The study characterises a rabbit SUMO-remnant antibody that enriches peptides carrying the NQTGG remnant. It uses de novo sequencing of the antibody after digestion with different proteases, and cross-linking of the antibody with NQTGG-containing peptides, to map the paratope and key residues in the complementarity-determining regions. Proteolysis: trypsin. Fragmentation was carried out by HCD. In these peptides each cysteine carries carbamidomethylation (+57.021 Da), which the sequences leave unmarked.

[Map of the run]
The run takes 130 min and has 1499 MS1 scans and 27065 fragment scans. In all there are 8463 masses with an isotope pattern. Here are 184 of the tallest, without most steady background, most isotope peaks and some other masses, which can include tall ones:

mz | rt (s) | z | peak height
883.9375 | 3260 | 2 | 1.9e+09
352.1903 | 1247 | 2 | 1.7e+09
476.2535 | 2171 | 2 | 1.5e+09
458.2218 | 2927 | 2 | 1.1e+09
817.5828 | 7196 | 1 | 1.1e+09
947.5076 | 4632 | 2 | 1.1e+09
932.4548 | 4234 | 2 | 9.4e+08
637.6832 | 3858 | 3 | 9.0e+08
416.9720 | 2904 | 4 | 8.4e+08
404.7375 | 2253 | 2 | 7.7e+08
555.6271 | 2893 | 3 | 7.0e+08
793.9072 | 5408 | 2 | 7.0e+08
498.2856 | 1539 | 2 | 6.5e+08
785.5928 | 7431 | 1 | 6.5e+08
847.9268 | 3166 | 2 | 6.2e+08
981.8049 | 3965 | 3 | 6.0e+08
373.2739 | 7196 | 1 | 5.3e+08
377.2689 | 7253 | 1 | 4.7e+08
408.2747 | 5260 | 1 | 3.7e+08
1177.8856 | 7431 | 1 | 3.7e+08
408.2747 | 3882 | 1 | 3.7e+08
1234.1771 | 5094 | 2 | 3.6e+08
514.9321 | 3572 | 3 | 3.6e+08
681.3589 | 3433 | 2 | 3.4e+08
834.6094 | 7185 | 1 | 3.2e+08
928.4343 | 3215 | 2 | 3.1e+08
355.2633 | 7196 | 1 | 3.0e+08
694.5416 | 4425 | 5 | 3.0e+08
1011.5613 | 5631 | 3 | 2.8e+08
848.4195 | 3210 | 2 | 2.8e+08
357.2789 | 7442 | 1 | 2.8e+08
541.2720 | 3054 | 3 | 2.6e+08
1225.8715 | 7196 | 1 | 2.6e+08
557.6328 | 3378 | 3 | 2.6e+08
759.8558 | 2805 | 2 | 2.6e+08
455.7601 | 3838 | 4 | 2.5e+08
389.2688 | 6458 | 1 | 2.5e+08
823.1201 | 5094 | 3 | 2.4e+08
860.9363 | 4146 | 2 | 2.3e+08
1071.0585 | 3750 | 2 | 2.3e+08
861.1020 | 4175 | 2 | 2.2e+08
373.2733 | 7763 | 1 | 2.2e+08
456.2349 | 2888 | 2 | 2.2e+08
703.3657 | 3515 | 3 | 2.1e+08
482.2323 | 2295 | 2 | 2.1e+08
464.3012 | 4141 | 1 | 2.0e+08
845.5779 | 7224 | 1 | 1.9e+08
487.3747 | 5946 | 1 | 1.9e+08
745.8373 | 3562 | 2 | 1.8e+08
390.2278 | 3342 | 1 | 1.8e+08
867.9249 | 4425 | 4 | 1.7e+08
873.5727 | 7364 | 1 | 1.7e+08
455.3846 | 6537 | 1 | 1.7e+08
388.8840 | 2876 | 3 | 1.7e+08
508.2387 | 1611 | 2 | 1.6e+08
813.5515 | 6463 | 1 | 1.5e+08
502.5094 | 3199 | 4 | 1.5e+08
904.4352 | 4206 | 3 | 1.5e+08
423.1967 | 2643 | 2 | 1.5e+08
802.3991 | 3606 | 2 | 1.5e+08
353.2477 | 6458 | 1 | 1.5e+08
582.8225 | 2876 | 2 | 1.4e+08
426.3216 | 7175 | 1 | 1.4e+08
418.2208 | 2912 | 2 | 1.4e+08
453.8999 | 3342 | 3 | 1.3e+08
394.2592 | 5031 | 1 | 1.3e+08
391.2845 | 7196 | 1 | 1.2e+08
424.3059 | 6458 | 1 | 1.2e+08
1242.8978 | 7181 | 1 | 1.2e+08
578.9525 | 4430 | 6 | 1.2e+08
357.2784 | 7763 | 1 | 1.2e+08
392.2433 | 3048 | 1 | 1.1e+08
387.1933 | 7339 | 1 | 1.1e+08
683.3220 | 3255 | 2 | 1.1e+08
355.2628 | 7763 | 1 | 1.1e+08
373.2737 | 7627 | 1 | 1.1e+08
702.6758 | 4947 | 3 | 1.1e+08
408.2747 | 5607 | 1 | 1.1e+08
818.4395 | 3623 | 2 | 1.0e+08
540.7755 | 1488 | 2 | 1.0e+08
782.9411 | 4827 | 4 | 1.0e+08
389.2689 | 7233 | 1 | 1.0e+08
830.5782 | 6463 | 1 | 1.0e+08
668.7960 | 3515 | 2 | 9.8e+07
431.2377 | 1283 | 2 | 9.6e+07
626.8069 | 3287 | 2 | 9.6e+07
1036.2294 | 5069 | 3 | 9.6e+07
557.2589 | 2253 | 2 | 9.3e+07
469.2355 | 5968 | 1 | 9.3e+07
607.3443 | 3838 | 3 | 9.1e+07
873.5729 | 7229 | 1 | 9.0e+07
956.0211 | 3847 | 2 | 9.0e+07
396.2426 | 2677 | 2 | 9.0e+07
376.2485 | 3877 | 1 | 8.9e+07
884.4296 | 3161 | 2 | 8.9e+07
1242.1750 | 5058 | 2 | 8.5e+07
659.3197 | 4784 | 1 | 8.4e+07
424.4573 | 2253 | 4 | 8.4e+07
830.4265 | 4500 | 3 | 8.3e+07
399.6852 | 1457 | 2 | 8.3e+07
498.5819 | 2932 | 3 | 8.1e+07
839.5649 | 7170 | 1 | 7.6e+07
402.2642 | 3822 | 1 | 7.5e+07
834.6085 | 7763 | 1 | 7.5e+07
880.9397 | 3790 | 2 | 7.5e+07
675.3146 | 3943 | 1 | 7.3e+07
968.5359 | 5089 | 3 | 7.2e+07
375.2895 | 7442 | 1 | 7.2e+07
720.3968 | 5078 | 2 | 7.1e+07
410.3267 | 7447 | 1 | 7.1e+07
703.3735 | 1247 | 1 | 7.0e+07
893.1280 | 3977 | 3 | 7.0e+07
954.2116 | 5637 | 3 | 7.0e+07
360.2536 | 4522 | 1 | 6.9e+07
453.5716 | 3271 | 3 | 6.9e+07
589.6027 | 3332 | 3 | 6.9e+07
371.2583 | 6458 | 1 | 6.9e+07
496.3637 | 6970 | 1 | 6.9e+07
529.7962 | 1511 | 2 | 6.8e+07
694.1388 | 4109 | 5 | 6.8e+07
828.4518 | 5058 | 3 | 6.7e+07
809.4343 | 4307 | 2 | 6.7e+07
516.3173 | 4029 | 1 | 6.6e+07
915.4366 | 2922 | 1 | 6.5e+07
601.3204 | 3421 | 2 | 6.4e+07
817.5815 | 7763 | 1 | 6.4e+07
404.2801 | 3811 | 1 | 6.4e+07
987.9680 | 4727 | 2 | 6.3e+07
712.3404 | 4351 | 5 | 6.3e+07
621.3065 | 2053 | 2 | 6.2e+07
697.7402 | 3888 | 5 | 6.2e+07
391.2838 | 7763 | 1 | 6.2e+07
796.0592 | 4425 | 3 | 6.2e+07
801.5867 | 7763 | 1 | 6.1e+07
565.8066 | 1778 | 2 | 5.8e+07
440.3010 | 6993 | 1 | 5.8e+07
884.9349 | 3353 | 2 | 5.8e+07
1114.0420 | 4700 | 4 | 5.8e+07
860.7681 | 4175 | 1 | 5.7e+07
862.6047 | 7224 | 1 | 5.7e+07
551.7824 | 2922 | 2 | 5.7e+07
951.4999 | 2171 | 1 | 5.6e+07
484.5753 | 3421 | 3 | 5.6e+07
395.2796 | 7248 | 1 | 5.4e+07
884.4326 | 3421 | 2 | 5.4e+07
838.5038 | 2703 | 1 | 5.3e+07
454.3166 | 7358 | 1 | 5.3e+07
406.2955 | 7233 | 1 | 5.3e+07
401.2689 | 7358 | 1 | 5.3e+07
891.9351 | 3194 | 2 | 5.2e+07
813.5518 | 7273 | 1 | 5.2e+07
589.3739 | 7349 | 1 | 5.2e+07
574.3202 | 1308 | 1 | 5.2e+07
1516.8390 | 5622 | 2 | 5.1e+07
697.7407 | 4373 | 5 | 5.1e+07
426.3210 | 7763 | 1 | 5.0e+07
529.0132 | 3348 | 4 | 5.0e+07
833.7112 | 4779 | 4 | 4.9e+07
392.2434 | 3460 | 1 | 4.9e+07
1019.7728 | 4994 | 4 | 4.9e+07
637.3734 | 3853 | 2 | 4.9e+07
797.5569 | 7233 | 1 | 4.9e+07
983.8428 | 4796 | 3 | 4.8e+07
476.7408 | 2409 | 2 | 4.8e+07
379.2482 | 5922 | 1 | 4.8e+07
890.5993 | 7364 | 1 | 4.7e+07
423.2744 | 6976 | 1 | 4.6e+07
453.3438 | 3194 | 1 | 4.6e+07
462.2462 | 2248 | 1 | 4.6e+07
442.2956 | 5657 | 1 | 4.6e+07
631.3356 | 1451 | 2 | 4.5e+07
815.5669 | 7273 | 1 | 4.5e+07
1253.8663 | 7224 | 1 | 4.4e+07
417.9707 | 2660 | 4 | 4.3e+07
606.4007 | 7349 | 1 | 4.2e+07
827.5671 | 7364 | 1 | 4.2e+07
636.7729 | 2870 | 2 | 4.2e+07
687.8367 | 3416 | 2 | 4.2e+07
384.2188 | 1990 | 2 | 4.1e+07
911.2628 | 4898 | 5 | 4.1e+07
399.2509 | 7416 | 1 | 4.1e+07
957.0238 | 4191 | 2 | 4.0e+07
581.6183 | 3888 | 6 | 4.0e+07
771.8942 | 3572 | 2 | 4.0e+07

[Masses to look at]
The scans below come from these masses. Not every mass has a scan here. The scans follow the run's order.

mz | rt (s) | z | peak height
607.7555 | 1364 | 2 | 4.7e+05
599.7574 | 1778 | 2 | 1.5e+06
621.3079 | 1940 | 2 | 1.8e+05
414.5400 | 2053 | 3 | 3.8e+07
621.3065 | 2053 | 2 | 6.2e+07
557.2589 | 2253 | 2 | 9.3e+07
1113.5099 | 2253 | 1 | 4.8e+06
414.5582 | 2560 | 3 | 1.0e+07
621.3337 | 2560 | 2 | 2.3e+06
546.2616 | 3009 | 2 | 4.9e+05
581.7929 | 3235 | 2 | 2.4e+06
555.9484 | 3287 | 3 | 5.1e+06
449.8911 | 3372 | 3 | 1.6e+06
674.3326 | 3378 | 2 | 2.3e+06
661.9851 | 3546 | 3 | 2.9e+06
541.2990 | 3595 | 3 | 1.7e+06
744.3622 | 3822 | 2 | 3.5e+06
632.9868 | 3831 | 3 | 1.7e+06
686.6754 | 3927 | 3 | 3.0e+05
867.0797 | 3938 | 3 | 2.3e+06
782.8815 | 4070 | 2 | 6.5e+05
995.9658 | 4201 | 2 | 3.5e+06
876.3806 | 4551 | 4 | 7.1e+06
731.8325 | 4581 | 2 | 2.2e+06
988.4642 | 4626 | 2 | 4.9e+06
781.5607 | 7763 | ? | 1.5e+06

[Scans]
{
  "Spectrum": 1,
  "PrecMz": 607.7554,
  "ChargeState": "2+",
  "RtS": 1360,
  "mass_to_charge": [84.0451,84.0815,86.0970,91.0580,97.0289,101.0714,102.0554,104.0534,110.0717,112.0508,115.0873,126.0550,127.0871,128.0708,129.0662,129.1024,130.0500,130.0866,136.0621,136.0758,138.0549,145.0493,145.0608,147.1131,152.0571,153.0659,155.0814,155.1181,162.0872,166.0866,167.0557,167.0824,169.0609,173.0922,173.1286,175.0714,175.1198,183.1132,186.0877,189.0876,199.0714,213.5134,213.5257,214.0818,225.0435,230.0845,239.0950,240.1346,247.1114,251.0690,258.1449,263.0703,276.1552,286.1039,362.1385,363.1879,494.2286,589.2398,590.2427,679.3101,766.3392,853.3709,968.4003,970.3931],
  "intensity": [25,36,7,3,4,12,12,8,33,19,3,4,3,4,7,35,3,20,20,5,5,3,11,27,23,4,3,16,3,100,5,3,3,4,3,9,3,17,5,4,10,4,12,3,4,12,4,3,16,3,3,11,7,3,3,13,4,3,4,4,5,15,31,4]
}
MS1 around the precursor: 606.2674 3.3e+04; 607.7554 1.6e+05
Rank 1: VM(ox)DSSGQMSEK
Reliability: 0.99
Fragment matches: y1 (147.1131); y2 (276.1552); y3 (363.1879); y4 (494.2286); y6 (679.3101); y7 (766.3392); y8 (853.3709); y9 (968.4003); b2 (247.1114); b3 (362.1385); y1-H2O (129.1024); y1-NH3 (130.0866); y2-H2O (258.1449); b2-CH4SO (183.1132); imm. E-H2O (84.0451); imm. K-NH3 (84.0815); imm. Q (101.0714); imm. E (102.0554); imm. M (104.0534)

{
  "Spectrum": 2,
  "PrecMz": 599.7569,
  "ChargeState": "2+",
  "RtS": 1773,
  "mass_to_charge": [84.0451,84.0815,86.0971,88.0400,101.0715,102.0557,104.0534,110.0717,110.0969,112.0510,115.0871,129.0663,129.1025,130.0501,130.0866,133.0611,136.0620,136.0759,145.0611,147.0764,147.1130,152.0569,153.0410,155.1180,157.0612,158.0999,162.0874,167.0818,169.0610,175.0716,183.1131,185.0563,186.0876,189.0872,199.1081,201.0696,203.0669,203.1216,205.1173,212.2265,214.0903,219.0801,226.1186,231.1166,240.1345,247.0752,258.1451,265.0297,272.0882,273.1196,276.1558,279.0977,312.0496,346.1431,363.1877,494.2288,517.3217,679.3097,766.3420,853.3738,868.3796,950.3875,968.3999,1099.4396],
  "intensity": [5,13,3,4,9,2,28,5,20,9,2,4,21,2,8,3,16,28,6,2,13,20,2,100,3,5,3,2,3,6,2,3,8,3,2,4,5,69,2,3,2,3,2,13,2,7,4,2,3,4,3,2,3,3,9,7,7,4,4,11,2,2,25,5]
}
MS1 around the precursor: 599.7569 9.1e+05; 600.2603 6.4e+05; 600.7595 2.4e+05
Compared with scan 1, this peptide measures about 16.00 Da lighter. Shared peaks include that scan's y1, y2, y3, y4, y6, y7, y8 and y9. Shifted by that mass: scan 1's b2 to 231.1166, b3 to 346.1431.
Rank 1: VMDSSGQMSEK
Reliability: 0.99
Fragment matches: y1 (147.1130); y2 (276.1558); y3 (363.1877); y4 (494.2288); y6 (679.3097); y7 (766.3420); y8 (853.3738); y9 (968.3999); y10 (1099.4396); b2 (231.1166); b3 (346.1431); y1-H2O (129.1025); y1-NH3 (130.0866); y2-H2O (258.1451); y9-H2O (950.3875); a2 (203.1216); int. SGQ (273.1196); imm. E-H2O (84.0451); imm. K-NH3 (84.0815); imm. D (88.0400); imm. Q (101.0715); imm. E (102.0557); imm. M (104.0534)

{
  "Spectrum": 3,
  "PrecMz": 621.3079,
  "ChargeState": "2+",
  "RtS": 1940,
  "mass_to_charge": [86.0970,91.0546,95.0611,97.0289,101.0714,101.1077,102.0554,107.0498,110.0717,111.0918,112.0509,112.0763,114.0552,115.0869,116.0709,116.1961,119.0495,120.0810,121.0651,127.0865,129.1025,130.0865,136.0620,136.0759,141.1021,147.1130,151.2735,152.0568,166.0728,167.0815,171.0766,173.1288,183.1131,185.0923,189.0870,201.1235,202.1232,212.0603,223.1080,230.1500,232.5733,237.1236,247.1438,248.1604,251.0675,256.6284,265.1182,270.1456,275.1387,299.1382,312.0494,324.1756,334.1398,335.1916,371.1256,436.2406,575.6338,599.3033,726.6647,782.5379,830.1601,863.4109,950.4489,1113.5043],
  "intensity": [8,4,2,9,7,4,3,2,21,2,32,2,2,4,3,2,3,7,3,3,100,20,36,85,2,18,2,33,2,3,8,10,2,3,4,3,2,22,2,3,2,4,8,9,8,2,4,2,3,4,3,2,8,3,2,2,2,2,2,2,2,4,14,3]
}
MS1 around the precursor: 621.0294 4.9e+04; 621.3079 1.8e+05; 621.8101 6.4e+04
Rank 1: KYSTYYTSTK
Reliability: 0.99
Fragment matches: y1 (147.1130); y2 (248.1604); y3 (335.1916); y4 (436.2406); y5 (599.3033); y7 (863.4109); y8 (950.4489); y9 (1113.5043); y1-H2O (129.1025); y1-NH3 (130.0865); y2-H2O (230.1500); b2-NH3 (275.1387); a1 (101.1077); imm. Y (136.0759)

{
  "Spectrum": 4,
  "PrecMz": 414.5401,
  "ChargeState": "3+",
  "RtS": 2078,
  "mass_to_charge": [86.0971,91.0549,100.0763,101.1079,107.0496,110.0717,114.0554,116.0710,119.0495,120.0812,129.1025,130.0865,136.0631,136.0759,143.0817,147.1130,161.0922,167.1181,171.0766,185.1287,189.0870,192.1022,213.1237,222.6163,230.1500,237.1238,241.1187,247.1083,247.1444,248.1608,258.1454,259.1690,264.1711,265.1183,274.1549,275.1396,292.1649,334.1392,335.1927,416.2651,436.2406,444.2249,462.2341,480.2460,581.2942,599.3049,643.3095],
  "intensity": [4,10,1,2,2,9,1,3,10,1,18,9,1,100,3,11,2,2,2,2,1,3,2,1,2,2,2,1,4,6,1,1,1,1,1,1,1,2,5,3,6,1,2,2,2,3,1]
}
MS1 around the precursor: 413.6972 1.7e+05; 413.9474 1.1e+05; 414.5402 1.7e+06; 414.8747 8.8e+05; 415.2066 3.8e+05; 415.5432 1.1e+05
Same neutral mass as scan 3, at another charge, but 2 min later. Shared peaks include that scan's y1, y2, y3, y4 and y5.
Rank 1: KYSTYYTSTK
Reliability: 0.99
Fragment matches: y1 (147.1130); y2 (248.1608); y3 (335.1927); y4 (436.2406); y5 (599.3049); b2 (292.1649); b4 (480.2460); b5 (643.3095); y1-H2O (129.1025); y1-NH3 (130.0865); y2-H2O (230.1500); y2-NH3^2 (116.0710); y5-H2O (581.2942); b2-H2O (274.1549); b2-NH3 (275.1396); b4-H2O (462.2341); a1 (101.1079); a2 (264.1711); int. ST-CO (161.0922); int. ST-H2O (171.0766); int. ST (189.0870); int. TY-CO (237.1238); int. TY-H2O (247.1083); int. TY (265.1183); imm. Y (136.0759)

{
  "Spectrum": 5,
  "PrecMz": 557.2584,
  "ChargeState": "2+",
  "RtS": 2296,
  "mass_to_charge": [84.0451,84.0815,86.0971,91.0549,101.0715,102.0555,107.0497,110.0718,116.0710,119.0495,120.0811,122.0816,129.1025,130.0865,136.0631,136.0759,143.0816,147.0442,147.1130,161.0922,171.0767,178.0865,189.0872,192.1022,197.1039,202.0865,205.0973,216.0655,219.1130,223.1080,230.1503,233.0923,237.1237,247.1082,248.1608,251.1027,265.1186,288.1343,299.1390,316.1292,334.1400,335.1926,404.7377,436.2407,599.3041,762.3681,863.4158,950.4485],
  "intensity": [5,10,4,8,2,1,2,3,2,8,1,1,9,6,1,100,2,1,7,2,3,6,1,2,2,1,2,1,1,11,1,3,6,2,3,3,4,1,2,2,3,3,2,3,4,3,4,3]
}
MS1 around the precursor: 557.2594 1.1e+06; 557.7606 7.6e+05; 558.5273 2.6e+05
Relative to scan 4, the neutral mass is about 128.10 Da lighter. Recurring here: that scan's y1, y2, y3, y4 and y5.
Rank 1: YSTYYTSTK
Reliability: 0.99
Fragment matches: y1 (147.1130); y2 (248.1608); y3 (335.1926); y4 (436.2407); y5 (599.3041); y6 (762.3681); y7 (863.4158); y8 (950.4485); b2 (251.1027); y1-H2O (129.1025); y1-NH3 (130.0865); y2-H2O (230.1503); b2-H2O (233.0923); b3-H2O (334.1400); a2 (223.1080); int. ST-CO (161.0922); int. ST-H2O (171.0767); int. ST (189.0872); int. TY-CO (237.1237); int. TY-H2O (247.1082); int. TY (265.1186); imm. K-NH3 (84.0815); imm. Y (136.0759)

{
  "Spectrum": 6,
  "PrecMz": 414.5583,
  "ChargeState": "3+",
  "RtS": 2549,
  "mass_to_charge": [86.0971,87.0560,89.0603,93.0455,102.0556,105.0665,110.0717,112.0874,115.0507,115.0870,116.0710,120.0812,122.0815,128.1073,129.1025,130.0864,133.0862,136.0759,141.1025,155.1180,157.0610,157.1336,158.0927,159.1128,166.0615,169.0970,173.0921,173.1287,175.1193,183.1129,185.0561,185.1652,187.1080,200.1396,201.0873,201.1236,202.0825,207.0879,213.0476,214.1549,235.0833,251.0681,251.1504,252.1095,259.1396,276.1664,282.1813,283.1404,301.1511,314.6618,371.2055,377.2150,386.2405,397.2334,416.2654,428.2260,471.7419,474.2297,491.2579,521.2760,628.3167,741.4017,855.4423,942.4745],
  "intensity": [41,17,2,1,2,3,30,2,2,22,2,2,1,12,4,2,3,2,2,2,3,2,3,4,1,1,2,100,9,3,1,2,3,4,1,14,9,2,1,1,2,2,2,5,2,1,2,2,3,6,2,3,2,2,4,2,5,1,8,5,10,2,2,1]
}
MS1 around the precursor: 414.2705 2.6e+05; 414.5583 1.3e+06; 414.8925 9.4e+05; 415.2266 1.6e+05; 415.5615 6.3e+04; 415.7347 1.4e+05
Rank 1: SIVSNIHNTTR
Reliability: 0.99
Fragment matches: y1 (175.1193); y2 (276.1664); y3 (377.2150); y4 (491.2579); y5 (628.3167); y5^2 (314.6618); y6 (741.4017); y6^2 (371.2055); y7 (855.4423); y7^2 (428.2260); y8 (942.4745); y8^2 (471.7419); y9^2 (521.2760); b2 (201.1236); y1-NH3 (158.0927); y2-NH3 (259.1396); y4-NH3 (474.2297); b2-H2O (183.1129); b3-H2O (282.1813); a2 (173.1287); int. VS-CO (159.1128); int. VS-H2O (169.0970); int. VS (187.1080); int. SN (202.0825); int. IH (251.1504); int. HN (252.1095); int. VSN-H2O (283.1404); int. VSN (301.1511); imm. L/I (86.0971); imm. N (87.0560); imm. H (110.0717); imm. R-NH3 (112.0874)

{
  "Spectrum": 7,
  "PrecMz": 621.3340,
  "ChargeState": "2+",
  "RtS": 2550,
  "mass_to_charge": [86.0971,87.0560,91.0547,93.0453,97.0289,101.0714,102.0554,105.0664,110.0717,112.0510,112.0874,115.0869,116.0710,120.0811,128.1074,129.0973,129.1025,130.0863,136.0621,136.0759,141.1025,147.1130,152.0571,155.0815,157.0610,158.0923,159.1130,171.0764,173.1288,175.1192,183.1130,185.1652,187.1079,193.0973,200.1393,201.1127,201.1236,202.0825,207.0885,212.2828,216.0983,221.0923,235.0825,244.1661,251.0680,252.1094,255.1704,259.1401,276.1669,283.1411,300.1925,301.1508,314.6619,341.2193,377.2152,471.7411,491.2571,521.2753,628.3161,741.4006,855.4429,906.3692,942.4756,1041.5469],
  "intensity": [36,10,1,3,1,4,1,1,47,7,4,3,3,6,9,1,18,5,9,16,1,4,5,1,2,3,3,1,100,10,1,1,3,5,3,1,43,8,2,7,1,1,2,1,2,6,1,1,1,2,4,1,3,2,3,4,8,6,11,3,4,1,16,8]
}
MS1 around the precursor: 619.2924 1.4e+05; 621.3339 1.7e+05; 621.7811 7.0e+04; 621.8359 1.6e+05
The same neutral mass as scan 6, at another charge and at about the same time. Shared peaks include that scan's y4, y5, y5^2, y6, y7, y8, y8^2 and y9^2.
Rank 1: SIVSNIHNTTR
Reliability: 0.99
Fragment matches: y1 (175.1192); y2 (276.1669); y3 (377.2152); y4 (491.2571); y5 (628.3161); y5^2 (314.6619); y6 (741.4006); y7 (855.4429); y8 (942.4756); y8^2 (471.7411); y9 (1041.5469); y9^2 (521.2753); b2 (201.1236); b3 (300.1925); y1-NH3 (158.0923); y2-NH3 (259.1401); b2-H2O (183.1130); a2 (173.1288); int. VS-CO (159.1130); int. VS (187.1079); int. SN (202.0825); int. NT (216.0983); int. HN (252.1094); int. VSN-H2O (283.1411); int. VSN (301.1508); imm. L/I (86.0971); imm. N (87.0560); imm. H (110.0717); imm. R-NH3 (112.0874)

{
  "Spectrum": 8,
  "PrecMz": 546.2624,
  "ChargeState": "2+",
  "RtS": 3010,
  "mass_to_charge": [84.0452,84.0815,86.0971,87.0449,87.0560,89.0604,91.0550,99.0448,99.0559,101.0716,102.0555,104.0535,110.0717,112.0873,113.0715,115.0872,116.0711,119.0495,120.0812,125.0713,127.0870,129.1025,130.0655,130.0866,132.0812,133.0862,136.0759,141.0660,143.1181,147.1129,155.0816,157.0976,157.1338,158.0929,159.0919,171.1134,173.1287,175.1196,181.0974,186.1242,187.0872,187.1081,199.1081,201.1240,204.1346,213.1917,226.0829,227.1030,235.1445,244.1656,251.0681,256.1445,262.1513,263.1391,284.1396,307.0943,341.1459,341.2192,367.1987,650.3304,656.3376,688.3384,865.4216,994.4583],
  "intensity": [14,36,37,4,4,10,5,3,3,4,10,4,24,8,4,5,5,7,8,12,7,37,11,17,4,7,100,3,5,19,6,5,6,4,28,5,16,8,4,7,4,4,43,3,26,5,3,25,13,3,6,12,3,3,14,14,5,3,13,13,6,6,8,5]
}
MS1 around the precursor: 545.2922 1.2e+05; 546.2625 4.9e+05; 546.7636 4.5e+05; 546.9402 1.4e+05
Rank 1: PENTPWYGK
Reliability: 0.99
Fragment matches: y1 (147.1129); y2 (204.1346); y3 (367.1987); y5 (650.3304); y7 (865.4216); y8 (994.4583); b2 (227.1030); b3 (341.1459); y1-H2O (129.1025); y1-NH3 (130.0866); y2-H2O (186.1242); y2-NH3 (187.1081); a2 (199.1081); int. PW-CO (256.1445); int. PW (284.1396); imm. E-H2O (84.0452); imm. K-NH3 (84.0815); imm. N (87.0560); imm. E (102.0555); imm. Y (136.0759); imm. W (159.0919)

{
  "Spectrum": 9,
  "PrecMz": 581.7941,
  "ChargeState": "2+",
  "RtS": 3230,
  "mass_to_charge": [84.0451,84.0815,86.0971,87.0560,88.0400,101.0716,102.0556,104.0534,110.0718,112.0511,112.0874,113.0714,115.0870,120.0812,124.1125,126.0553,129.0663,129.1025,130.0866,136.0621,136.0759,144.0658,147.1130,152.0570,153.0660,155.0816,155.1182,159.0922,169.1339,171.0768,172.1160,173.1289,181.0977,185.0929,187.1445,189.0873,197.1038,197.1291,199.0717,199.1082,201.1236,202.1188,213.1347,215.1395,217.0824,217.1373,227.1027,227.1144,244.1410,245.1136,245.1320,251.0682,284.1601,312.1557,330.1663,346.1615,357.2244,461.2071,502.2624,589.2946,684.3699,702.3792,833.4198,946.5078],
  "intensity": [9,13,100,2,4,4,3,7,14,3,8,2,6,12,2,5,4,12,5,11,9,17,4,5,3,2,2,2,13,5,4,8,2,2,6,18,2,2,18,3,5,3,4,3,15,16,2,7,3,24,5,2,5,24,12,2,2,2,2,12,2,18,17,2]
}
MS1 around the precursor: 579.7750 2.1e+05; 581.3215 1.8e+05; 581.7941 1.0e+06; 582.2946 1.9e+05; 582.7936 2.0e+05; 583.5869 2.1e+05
Rank 1: DTLMISRTPE
Reliability: 0.99
Fragment matches: y2 (245.1136); y3 (346.1615); y4 (502.2624); y5 (589.2946); y6 (702.3792); y7 (833.4198); y8 (946.5078); b2 (217.0824); b3 (330.1663); b4 (461.2071); y2-H2O (227.1027); y6-H2O (684.3699); b2-H2O (199.0717); b3-H2O (312.1557); a1 (88.0400); a2 (189.0873); int. IS-CO (173.1289); int. TP-H2O (181.0977); int. TL-CO (187.1445); int. TL-H2O (197.1291); int. TP (199.1082); int. IS (201.1236); int. TL (215.1395); int. LM-CO (217.1373); int. SR (244.1410); int. LM (245.1320); int. ISR (357.2244); imm. E-H2O (84.0451); imm. L/I (86.0971); imm. E (102.0556); imm. M (104.0534); imm. R-NH3 (112.0874)

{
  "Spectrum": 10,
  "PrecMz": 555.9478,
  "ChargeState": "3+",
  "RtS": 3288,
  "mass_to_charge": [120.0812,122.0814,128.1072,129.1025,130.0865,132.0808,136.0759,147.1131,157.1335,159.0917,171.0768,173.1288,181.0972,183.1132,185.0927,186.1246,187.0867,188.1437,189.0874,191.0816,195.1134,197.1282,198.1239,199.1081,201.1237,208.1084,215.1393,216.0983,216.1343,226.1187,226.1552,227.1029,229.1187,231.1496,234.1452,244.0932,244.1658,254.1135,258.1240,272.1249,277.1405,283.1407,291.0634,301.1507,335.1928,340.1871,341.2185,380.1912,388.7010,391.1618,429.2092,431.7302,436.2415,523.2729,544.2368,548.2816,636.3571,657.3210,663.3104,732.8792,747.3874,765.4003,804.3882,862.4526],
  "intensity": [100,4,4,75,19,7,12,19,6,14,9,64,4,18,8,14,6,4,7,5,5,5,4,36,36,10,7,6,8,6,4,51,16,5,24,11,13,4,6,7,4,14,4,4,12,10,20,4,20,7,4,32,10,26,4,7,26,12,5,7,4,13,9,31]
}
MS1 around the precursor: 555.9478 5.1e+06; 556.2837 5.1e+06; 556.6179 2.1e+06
Rank 1: LDGKNEFPEISTTSK
Reliability: 0.99
Fragment matches: y1 (147.1131); y2 (234.1452); y3 (335.1928); y4 (436.2415); y5 (523.2729); y6 (636.3571); y7 (765.4003); y8 (862.4526); y8^2 (431.7302); b2 (229.1187); b6 (657.3210); b7 (804.3882); y1-H2O (129.1025); y1-NH3 (130.0865); y2-H2O (216.1343); y7-H2O (747.3874); b4-NH3^2 (199.1081); a2 (201.1237); int. ST-H2O (171.0768); int. GK (186.1246); int. ST (189.0874); int. NE-CO (216.0983); int. PE (227.1029); int. NE (244.0932); int. DGK (301.1507); int. PEI (340.1871); int. NEF (391.1618); int. GKNE (429.2092); imm. F (120.0812)

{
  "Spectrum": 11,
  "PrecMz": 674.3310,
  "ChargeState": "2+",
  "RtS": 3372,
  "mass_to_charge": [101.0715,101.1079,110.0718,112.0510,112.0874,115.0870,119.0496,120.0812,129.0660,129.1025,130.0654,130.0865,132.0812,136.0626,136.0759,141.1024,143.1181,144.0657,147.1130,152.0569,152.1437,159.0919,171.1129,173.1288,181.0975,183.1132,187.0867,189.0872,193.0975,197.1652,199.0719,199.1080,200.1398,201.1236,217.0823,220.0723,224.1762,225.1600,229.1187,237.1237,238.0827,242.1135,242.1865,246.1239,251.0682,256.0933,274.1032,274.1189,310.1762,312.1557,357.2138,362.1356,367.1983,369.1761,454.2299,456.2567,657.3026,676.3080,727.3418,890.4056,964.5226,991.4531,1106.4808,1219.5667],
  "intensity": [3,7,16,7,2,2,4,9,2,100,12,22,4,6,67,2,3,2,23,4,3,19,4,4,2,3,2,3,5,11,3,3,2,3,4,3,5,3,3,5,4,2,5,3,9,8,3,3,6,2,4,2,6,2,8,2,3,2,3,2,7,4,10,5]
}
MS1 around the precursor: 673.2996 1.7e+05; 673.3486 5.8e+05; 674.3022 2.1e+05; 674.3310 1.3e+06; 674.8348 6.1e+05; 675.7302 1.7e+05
Rank 1: KLDTYSWSGYK
Reliability: 0.99
Fragment matches: y1 (147.1130); y2 (310.1762); y3 (367.1983); y4 (454.2299); y6 (727.3418); y7 (890.4056); y8 (991.4531); y9 (1106.4808); y10 (1219.5667); b2 (242.1865); b3 (357.2138); y1-H2O (129.1025); y1-NH3 (130.0865); b2-H2O (224.1762); b2-NH3 (225.1600); a1 (101.1079); int. DT-CO (189.0872); int. DT-H2O (199.0719); int. LD-CO (201.1236); int. DT (217.0823); int. LD (229.1187); int. SW-CO (246.1239); int. SW (274.1189); imm. Y (136.0759); imm. W (159.0919)

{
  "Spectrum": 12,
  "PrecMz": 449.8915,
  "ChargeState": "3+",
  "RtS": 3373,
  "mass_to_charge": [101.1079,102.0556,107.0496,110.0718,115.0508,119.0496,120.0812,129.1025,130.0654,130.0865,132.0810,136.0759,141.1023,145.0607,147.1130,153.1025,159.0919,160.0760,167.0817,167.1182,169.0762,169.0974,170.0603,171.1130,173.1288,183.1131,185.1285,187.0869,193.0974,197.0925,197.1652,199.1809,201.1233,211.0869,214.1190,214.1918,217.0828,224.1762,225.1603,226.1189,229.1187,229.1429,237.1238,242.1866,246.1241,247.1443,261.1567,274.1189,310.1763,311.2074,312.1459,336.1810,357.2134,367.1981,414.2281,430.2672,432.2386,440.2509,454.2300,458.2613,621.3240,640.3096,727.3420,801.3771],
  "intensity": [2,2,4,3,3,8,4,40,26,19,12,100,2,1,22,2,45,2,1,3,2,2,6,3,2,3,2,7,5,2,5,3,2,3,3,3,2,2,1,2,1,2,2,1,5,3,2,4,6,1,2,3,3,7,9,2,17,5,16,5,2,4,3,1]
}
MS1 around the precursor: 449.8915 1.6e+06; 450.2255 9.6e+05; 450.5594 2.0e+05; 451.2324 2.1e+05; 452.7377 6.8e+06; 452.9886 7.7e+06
The same neutral mass as scan 11, in a different charge state and at about the same time. Shared peaks include scan 11's b2, b3, y1, y2, y3, y4 and y6.
Rank 1: KLDTYSWSGYK
Reliability: 0.99
Fragment matches: y1 (147.1130); y2 (310.1763); y3 (367.1981); y4 (454.2300); y5 (640.3096); y6 (727.3420); b2 (242.1866); b3 (357.2134); b4 (458.2613); b5 (621.3240); y1-H2O (129.1025); y1-NH3 (130.0865); y5-NH3^2 (312.1459); b2-H2O (224.1762); b2-NH3 (225.1603); b4-H2O (440.2509); a1 (101.1079); a2 (214.1918); a4 (430.2672); int. SG (145.0607); int. LD-CO (201.1233); int. DT (217.0828); int. LD (229.1187); int. SW-CO (246.1241); int. SW (274.1189); imm. Y (136.0759); imm. W (159.0919)

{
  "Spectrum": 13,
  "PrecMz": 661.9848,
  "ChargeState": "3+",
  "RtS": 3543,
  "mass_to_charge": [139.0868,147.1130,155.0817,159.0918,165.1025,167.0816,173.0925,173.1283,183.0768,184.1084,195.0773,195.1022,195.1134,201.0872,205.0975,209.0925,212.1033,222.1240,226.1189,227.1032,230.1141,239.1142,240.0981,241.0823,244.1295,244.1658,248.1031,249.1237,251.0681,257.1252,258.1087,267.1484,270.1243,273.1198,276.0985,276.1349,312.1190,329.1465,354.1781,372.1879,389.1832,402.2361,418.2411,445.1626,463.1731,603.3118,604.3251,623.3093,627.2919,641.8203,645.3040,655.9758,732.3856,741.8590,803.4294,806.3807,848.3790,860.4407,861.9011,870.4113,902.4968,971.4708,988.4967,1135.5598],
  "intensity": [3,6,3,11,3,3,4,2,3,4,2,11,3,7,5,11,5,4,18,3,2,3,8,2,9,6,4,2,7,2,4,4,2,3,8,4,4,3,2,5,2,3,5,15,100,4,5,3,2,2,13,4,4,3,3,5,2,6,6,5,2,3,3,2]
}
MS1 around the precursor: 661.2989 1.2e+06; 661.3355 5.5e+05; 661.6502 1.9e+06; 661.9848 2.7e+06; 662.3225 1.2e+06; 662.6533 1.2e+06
Rank 1: DKQEAEFFQQQWRDK via the M+1 peak
Reliability: 0.99
Fragment matches: y1 (147.1130); y3 (418.2411); y4 (604.3251); y5 (732.3856); y6 (860.4407); y7 (988.4967); y8 (1135.5598); y9^2 (641.8203); y11^2 (741.8590); y12^2 (806.3807); y13^2 (870.4113); y14^3 (623.3093); b2 (244.1295); b3 (372.1879); b7 (848.3790); y7-NH3 (971.4708); y13-NH3^2 (861.9011); b2-H2O (226.1189); b2-NH3 (227.1032); b3-H2O (354.1781); p-NH3^3 (655.9758); int. QEA (329.1465); imm. W (159.0918)

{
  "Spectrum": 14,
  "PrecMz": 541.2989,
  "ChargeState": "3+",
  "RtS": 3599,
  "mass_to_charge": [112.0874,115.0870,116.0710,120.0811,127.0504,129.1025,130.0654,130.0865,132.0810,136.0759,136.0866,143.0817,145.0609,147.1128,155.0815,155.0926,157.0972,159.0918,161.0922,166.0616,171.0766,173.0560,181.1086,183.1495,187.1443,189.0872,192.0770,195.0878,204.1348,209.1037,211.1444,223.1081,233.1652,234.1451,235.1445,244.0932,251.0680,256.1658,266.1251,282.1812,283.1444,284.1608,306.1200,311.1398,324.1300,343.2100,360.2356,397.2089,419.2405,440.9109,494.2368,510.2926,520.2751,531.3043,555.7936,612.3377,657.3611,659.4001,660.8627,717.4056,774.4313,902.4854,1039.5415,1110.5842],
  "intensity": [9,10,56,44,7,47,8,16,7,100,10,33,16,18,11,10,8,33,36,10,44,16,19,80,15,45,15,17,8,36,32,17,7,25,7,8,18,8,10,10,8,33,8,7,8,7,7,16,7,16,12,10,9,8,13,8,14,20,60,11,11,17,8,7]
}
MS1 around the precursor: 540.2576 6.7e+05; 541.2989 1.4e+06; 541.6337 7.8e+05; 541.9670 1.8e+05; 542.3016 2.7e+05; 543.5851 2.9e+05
Rank 1: STLPIAHQDWLRGK
Reliability: 0.99
Fragment matches: y1 (147.1128); y2 (204.1348); y3 (360.2356); y5 (659.4001); y6 (774.4313); y7 (902.4854); y8 (1039.5415); y8^2 (520.2751); y9 (1110.5842); y9^2 (555.7936); y10^2 (612.3377); y11^2 (660.8627); y11^3 (440.9109); y12^2 (717.4056); b2 (189.0872); y1-H2O (129.1025); y1-NH3 (130.0865); y3-NH3 (343.2100); b2-H2O (171.0766); b3-H2O (284.1608); a2 (161.0922); int. PIA (282.1812); int. PIAH (419.2405); imm. R-NH3 (112.0874); imm. W (159.0918)

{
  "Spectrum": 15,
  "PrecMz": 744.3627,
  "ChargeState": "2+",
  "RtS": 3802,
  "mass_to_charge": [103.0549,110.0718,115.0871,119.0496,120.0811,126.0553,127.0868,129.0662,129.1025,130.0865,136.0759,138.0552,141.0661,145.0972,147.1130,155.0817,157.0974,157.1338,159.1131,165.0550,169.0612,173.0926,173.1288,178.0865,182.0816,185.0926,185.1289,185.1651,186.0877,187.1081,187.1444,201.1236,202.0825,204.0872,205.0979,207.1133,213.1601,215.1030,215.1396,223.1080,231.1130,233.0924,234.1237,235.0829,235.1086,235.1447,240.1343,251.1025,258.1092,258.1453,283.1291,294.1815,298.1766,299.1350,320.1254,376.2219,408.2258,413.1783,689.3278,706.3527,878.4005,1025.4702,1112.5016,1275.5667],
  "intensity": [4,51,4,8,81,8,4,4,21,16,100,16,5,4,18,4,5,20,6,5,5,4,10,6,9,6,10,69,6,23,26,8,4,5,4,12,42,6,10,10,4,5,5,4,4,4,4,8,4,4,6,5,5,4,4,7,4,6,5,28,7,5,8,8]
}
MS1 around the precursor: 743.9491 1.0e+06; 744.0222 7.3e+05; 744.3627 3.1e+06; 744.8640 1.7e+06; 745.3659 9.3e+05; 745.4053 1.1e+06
Rank 1: IVYSFGDPSNNFK
Reliability: 0.99
Fragment matches: y1 (147.1130); y2 (294.1815); y3 (408.2258); y6 (706.3527); y8 (878.4005); y9 (1025.4702); y10 (1112.5016); y11 (1275.5667); b2 (213.1601); b3 (376.2219); y1-H2O (129.1025); y1-NH3 (130.0865); y6-NH3 (689.3278); a2 (185.1651); int. PS-CO (157.0974); int. PS (185.0926); int. SN (202.0825); int. FG (205.0979); int. SF-CO (207.1133); int. YS-CO (223.1080); int. YS-H2O (233.0924); int. SF (235.1086); int. YS (251.1025); int. PSN (299.1350); int. FGD (320.1254); int. PSNN (413.1783); imm. F (120.0811); imm. Y (136.0759)

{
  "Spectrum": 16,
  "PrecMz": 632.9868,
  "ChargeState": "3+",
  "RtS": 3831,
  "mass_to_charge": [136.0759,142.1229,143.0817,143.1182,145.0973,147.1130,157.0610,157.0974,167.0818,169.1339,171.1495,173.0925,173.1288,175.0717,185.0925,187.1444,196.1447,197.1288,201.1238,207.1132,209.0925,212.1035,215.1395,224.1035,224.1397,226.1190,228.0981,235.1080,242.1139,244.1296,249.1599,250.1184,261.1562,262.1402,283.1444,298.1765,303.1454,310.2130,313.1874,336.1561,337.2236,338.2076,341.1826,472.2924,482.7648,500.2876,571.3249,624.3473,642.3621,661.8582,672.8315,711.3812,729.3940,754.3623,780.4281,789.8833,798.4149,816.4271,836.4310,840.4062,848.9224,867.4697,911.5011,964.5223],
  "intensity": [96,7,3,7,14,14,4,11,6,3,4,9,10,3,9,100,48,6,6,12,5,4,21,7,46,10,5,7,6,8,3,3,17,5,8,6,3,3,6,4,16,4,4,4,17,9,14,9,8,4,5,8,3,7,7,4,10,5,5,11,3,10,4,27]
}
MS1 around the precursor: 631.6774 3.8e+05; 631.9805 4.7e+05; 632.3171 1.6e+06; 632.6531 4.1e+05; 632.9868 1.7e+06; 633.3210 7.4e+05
Rank 1: TLTAYFTNYRVTSDNK via the M+3 peak
Reliability: 0.90
Fragment matches: y1 (147.1130); y2 (261.1562); y11^2 (672.8315); y12^2 (754.3623); y13^2 (789.8833); y14^2 (840.4062); b2 (215.1395); y2-NH3 (244.1296); b2-H2O (197.1288); b3-H2O (298.1765); a2 (187.1444); int. TA-CO (145.0973); int. TA (173.0925); int. VT-CO (173.1288); int. VT (201.1238); int. AY-CO (207.1132); int. AY (235.1080); int. TAY (336.1561); imm. Y (136.0759)

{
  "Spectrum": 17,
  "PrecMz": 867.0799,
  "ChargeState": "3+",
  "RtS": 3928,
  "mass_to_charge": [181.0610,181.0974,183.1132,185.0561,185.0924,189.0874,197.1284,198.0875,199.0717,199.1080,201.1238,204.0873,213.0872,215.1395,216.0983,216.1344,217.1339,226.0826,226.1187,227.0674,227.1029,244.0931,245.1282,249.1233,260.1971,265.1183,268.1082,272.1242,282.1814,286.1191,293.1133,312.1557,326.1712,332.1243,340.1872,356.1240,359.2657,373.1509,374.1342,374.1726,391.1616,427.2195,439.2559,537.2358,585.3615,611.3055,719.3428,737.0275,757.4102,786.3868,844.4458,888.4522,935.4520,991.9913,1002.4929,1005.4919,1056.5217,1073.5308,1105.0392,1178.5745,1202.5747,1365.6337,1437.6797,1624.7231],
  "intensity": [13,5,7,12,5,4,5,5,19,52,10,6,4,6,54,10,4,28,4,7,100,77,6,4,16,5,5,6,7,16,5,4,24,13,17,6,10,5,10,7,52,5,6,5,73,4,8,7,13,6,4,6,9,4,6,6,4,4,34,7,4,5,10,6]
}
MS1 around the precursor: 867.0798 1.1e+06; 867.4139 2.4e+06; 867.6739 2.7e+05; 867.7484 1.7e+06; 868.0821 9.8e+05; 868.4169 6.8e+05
Rank 1: NEFPEISTTSKYEANMGDPEVLK
Reliability: 0.99
Fragment matches: y2 (260.1971); y3 (359.2657); y5 (585.3615); y7 (757.4102); y8 (888.4522); y9 (1002.4929); y10 (1073.5308); y11 (1202.5747); y12 (1365.6337); y17^2 (935.4520); y18^2 (991.9913); y19^2 (1056.5217); y20^2 (1105.0392); y20^3 (737.0275); y21^2 (1178.5745); b2 (244.0931); b3 (391.1616); b2-H2O (226.0826); b2-NH3 (227.0674); b3-H2O (373.1509); b3-NH3 (374.1342); a2 (216.0983); int. IS-H2O (183.1132); int. DP-CO (185.0924); int. ST (189.0874); int. PE-CO (199.1080); int. IS (201.1238); int. DP (213.0872); int. SK (216.1344); int. FP-CO (217.1339); int. PE (227.1029); int. FP (245.1282); int. YE-CO (265.1183); int. YE (293.1133); int. PEV (326.1712); int. PEI (340.1872); int. EFP (374.1726); int. PEIS (427.2195); int. PEVL (439.2559)

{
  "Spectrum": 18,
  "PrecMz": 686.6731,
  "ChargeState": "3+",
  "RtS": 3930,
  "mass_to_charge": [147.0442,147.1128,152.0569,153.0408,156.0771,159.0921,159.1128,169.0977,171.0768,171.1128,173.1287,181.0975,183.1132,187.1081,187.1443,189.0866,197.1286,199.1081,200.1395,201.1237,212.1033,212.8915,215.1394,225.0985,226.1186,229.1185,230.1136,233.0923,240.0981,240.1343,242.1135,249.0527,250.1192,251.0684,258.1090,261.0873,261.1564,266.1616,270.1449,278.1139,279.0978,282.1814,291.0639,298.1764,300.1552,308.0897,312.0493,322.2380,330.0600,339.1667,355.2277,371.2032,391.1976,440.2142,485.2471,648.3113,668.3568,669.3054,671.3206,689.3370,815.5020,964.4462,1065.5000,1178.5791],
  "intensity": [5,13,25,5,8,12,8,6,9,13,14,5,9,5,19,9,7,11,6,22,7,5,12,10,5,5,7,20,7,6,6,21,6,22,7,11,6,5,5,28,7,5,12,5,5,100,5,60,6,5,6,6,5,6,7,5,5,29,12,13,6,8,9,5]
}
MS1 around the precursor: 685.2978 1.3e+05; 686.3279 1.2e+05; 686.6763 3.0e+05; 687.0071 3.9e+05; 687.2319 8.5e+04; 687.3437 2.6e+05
Rank 1: YNLSSTLTLTSTQYNSHK
Reliability: 0.90
Fragment matches: y1 (147.1128); y3 (371.2032); y4 (485.2471); y5 (648.3113); y8 (964.4462); y9 (1065.5000); y10 (1178.5791); b2 (278.1139); b3 (391.1976); y2-H2O (266.1616); b2-NH3 (261.0873); a2 (250.1192)

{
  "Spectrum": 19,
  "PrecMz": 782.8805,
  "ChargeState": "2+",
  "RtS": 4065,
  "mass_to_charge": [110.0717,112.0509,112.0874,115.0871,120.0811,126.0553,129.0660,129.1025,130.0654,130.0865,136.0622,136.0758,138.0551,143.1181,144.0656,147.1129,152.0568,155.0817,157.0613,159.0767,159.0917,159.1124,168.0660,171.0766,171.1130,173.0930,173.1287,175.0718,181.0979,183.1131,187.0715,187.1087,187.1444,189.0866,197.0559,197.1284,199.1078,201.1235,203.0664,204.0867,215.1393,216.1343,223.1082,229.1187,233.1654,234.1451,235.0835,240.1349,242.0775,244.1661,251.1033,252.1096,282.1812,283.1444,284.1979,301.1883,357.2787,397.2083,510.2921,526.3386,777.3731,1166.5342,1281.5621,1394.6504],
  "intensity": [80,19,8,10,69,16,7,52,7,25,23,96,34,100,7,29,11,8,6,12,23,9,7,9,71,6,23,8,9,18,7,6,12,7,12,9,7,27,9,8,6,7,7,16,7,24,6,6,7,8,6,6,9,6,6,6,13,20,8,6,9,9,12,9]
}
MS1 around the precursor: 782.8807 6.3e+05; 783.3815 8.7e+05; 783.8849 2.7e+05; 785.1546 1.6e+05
Rank 1: AVLDSDGSYFLYSK
Reliability: 0.99
Fragment matches: y1 (147.1129); y2 (234.1451); y3 (397.2083); y4 (510.2921); y10 (1166.5342); y11 (1281.5621); y12 (1394.6504); b2 (171.1130); b3 (284.1979); y1-H2O (129.1025); y1-NH3 (130.0865); y2-H2O (216.1343); a2 (143.1181); int. DS-CO (175.0718); int. LD-CO (201.1235); int. DS (203.0664); int. SY-CO (223.1082); int. LD (229.1187); int. SY (251.1033); imm. F (120.0811); imm. Y (136.0758)

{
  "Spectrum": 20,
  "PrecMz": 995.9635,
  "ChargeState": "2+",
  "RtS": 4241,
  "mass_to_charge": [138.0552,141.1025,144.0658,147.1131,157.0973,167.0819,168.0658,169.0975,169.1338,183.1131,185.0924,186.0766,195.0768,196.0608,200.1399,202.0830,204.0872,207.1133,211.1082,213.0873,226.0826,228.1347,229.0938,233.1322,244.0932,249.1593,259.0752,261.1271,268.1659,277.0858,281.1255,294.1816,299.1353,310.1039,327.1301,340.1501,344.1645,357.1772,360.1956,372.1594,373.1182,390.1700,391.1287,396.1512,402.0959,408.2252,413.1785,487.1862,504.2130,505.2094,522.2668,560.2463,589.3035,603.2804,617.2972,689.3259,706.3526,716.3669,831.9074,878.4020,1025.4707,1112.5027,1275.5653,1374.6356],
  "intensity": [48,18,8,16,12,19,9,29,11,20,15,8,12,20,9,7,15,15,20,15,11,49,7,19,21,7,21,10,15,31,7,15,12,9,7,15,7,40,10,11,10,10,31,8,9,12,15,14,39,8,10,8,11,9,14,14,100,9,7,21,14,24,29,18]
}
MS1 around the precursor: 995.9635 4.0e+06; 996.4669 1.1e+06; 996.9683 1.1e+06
Against scan 15, this peptide measures about 503.20 Da heavier. Shared peaks include that scan's y1, y2, y3, y6, y8, y9, y10 and y11. Moved by the same mass: scan 15's b2 to 716.3669 (b6 here).
Rank 1: LNEM(ox)IVYSFGDPSNNFK
Reliability: 0.99
Fragment matches: y1 (147.1131); y2 (294.1816); y3 (408.2252); y4 (522.2668); y6 (706.3526); y8 (878.4020); y9 (1025.4707); y10 (1112.5027); y11 (1275.5653); y12 (1374.6356); b2 (228.1347); b3 (357.1772); b4 (504.2130); b5 (617.2972); b6 (716.3669); y6-NH3 (689.3259); b2-NH3 (211.1082); b3-NH3 (340.1501); b4-NH3 (487.1862); a2 (200.1399); a5 (589.3035); int. PS-CO (157.0973); int. PS-H2O (167.0819); int. PS (185.0924); int. SN (202.0830); int. DP (213.0873); int. NE-H2O (226.0826); int. NN (229.0938); int. M(ox)I-CO (233.1322); int. NE (244.0932); int. EM(ox)-H2O (259.0752); int. M(ox)I (261.1271); int. EM(ox) (277.0858); int. PSN-H2O (281.1255); int. PSN (299.1353); int. M(ox)IV (360.1956); int. EM(ox)I-H2O (372.1594); int. NEM(ox)-H2O (373.1182); int. EM(ox)I (390.1700); int. NEM(ox) (391.1287); int. PSNN (413.1785); int. PSNNF (560.2463)

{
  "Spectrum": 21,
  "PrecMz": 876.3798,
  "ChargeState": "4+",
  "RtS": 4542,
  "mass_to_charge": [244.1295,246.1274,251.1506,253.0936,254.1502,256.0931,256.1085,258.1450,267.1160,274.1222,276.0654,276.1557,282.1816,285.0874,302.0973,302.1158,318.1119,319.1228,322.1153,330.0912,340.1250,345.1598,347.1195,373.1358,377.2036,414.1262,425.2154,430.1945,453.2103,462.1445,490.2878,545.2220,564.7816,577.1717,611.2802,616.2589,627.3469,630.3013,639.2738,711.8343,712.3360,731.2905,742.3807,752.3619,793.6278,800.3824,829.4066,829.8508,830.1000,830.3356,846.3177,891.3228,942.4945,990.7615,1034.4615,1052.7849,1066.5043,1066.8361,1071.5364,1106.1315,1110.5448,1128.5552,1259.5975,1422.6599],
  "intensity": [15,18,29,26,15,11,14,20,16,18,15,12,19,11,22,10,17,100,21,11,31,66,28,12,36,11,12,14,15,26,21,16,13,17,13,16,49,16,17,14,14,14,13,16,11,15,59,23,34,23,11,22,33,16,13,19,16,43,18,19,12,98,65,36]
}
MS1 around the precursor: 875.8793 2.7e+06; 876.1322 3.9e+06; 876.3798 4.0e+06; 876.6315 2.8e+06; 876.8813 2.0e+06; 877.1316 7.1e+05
Rank 1: AICWDDSNLDKN(deam)GEADCLYMGEISDHLTEK via the M+2 peak
Reliability: 0.75
Other contenders: AICWDDSN(deam)LDKNGEADCLYMGEISDHLTEK via the M+2 peak 0.15
Fragment matches for the leading candidate: y2 (276.1557); y3 (377.2036); y4 (490.2878); y5 (627.3469); y6 (742.3807); y7 (829.4066); y8 (942.4945); y9 (1071.5364); y10 (1128.5552); y10^2 (564.7816); y11 (1259.5975); y11^2 (630.3013); y12 (1422.6599); y12^2 (711.8343); y18^2 (1034.4615); y26^3 (990.7615); y27^3 (1052.7849); y28^3 (1106.1315); y28^4 (829.8508); b3 (345.1598); y2-H2O (258.1450); y10-H2O (1110.5448); int. DK (244.1295); int. IC-CO (246.1274); int. HL (251.1506); int. DH (253.0936); int. IC (274.1222); int. DC (276.0654); int. N(deam)GE (302.0973); int. WD (302.1158); int. MGE (318.1119); int. CW-CO (319.1228); int. SDH-H2O (322.1153); int. SDH (340.1250); int. CW (347.1195); int. N(deam)GEA (373.1358); int. DSNL (430.1945); int. ISDH (453.2103); int. CWD (462.1445); int. CWDD (577.1717); y12^2 isotope (712.3360); y28^4 isotope (830.1000)

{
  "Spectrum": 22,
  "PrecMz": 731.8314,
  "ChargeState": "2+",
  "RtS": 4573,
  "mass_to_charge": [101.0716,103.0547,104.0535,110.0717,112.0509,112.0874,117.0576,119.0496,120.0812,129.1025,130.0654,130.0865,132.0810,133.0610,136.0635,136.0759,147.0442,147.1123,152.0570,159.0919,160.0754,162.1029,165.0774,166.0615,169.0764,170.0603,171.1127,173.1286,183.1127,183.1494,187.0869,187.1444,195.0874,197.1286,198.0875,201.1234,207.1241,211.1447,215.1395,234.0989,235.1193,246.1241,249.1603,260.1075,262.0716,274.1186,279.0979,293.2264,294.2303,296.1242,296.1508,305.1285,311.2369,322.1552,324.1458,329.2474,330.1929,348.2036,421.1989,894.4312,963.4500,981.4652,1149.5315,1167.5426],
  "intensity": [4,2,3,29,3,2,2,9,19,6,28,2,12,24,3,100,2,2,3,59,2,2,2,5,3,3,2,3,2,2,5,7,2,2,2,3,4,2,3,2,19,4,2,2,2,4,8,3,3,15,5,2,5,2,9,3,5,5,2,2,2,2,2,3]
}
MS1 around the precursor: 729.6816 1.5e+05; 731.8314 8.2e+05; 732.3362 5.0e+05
Rank 1: IPHWTMQSWYN
Reliability: 0.99
Fragment matches: y1 (133.0610); y2 (296.1242); b2 (211.1447); b3 (348.2036); b7 (894.4312); b8 (981.4652); b9 (1167.5426); y2-NH3 (279.0979); b3-H2O (330.1929); b8-H2O (963.4500); b9-H2O (1149.5315); a2 (183.1494); int. PH-CO (207.1241); int. PH (235.1193); int. SW-CO (246.1241); int. MQ (260.1075); int. SW (274.1186); int. HW-CO (296.1508); int. HW (324.1458); int. PHW (421.1989); imm. Q (101.0716); imm. M (104.0535); imm. H (110.0717); imm. Y (136.0759); imm. W (159.0919)

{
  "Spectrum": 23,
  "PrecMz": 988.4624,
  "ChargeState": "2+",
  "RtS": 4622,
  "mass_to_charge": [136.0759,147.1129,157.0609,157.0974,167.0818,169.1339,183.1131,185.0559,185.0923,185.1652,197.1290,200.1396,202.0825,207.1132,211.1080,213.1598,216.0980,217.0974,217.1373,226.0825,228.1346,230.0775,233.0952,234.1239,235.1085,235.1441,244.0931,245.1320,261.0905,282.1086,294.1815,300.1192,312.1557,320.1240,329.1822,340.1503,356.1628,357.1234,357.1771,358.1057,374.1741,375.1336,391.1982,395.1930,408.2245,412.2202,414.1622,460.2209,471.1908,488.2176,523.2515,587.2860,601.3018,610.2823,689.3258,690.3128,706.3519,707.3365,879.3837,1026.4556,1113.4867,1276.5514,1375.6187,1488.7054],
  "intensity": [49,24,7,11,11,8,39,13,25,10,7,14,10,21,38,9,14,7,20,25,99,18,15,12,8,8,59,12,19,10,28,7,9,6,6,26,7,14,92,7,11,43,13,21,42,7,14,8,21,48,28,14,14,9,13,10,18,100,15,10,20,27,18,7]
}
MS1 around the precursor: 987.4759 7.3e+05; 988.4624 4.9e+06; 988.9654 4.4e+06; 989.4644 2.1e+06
Compared with scan 20, the neutral mass is about 15.00 Da lighter. Shared peaks include that scan's b2, b3, y1, y2 and y3.
Rank 1: LNEMIVYSFGDPSN(deam)NFK
Reliability: 0.98
Fragment matches: y1 (147.1129); y2 (294.1815); y3 (408.2245); y4 (523.2515); y5 (610.2823); y6 (707.3365); y8 (879.3837); y9 (1026.4556); y10 (1113.4867); y11 (1276.5514); y12 (1375.6187); y13 (1488.7054); b2 (228.1346); b3 (357.1771); b4 (488.2176); b5 (601.3018); y3-NH3 (391.1982); y6-H2O (689.3258); y6-NH3 (690.3128); b2-NH3 (211.1080); b3-NH3 (340.1503); b4-NH3 (471.1908); a2 (200.1396); a3 (329.1822); a4 (460.2209); int. PS-CO (157.0974); int. PS-H2O (167.0818); int. PS (185.0923); int. IV-CO (185.1652); int. N(deam)N-CO (202.0825); int. SF-CO (207.1132); int. IV (213.1598); int. NE-CO (216.0980); int. SF-H2O (217.0974); int. MI-CO (217.1373); int. NE-H2O (226.0825); int. N(deam)N (230.0775); int. EM-CO (233.0952); int. SF (235.1085); int. NE (244.0931); int. MI (245.1320); int. EM (261.0905); int. DPS-H2O (282.1086); int. DPS (300.1192); int. FGD (320.1240); int. EMI-H2O (356.1628); int. NEM-H2O (357.1234); int. EMI (374.1741); int. NEM (375.1336); int. PSN(deam)N (414.1622); imm. Y (136.0759)

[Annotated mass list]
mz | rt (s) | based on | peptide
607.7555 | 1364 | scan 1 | VM(ox)DSSGQMSEK
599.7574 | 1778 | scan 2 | VMDSSGQMSEK
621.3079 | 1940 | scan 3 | KYSTYYTSTK
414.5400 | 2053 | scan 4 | KYSTYYTSTK
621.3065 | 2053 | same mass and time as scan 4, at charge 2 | KYSTYYTSTK
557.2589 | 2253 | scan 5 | YSTYYTSTK
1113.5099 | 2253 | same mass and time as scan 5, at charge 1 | YSTYYTSTK
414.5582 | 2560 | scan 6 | SIVSNIHNTTR
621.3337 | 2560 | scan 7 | SIVSNIHNTTR
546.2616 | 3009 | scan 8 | PENTPWYGK
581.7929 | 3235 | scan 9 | DTLMISRTPE
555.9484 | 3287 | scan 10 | LDGKNEFPEISTTSK
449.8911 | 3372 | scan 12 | KLDTYSWSGYK
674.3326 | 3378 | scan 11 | KLDTYSWSGYK
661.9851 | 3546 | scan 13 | DKQEAEFFQQQWRDK via the M+1 peak
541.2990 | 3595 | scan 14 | STLPIAHQDWLRGK
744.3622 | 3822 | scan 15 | IVYSFGDPSNNFK
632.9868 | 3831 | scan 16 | TLTAYFTNYRVTSDNK via the M+3 peak
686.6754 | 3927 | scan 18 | YNLSSTLTLTSTQYNSHK
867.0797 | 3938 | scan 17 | NEFPEISTTSKYEANMGDPEVLK
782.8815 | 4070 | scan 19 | AVLDSDGSYFLYSK
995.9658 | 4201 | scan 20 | LNEM(ox)IVYSFGDPSNNFK
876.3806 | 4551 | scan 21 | AICWDDSNLDKN(deam)GEADCLYMGEISDHLTEK via the M+2 peak (uncertain)
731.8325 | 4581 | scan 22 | IPHWTMQSWYN
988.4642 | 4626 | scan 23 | LNEMIVYSFGDPSN(deam)NFK
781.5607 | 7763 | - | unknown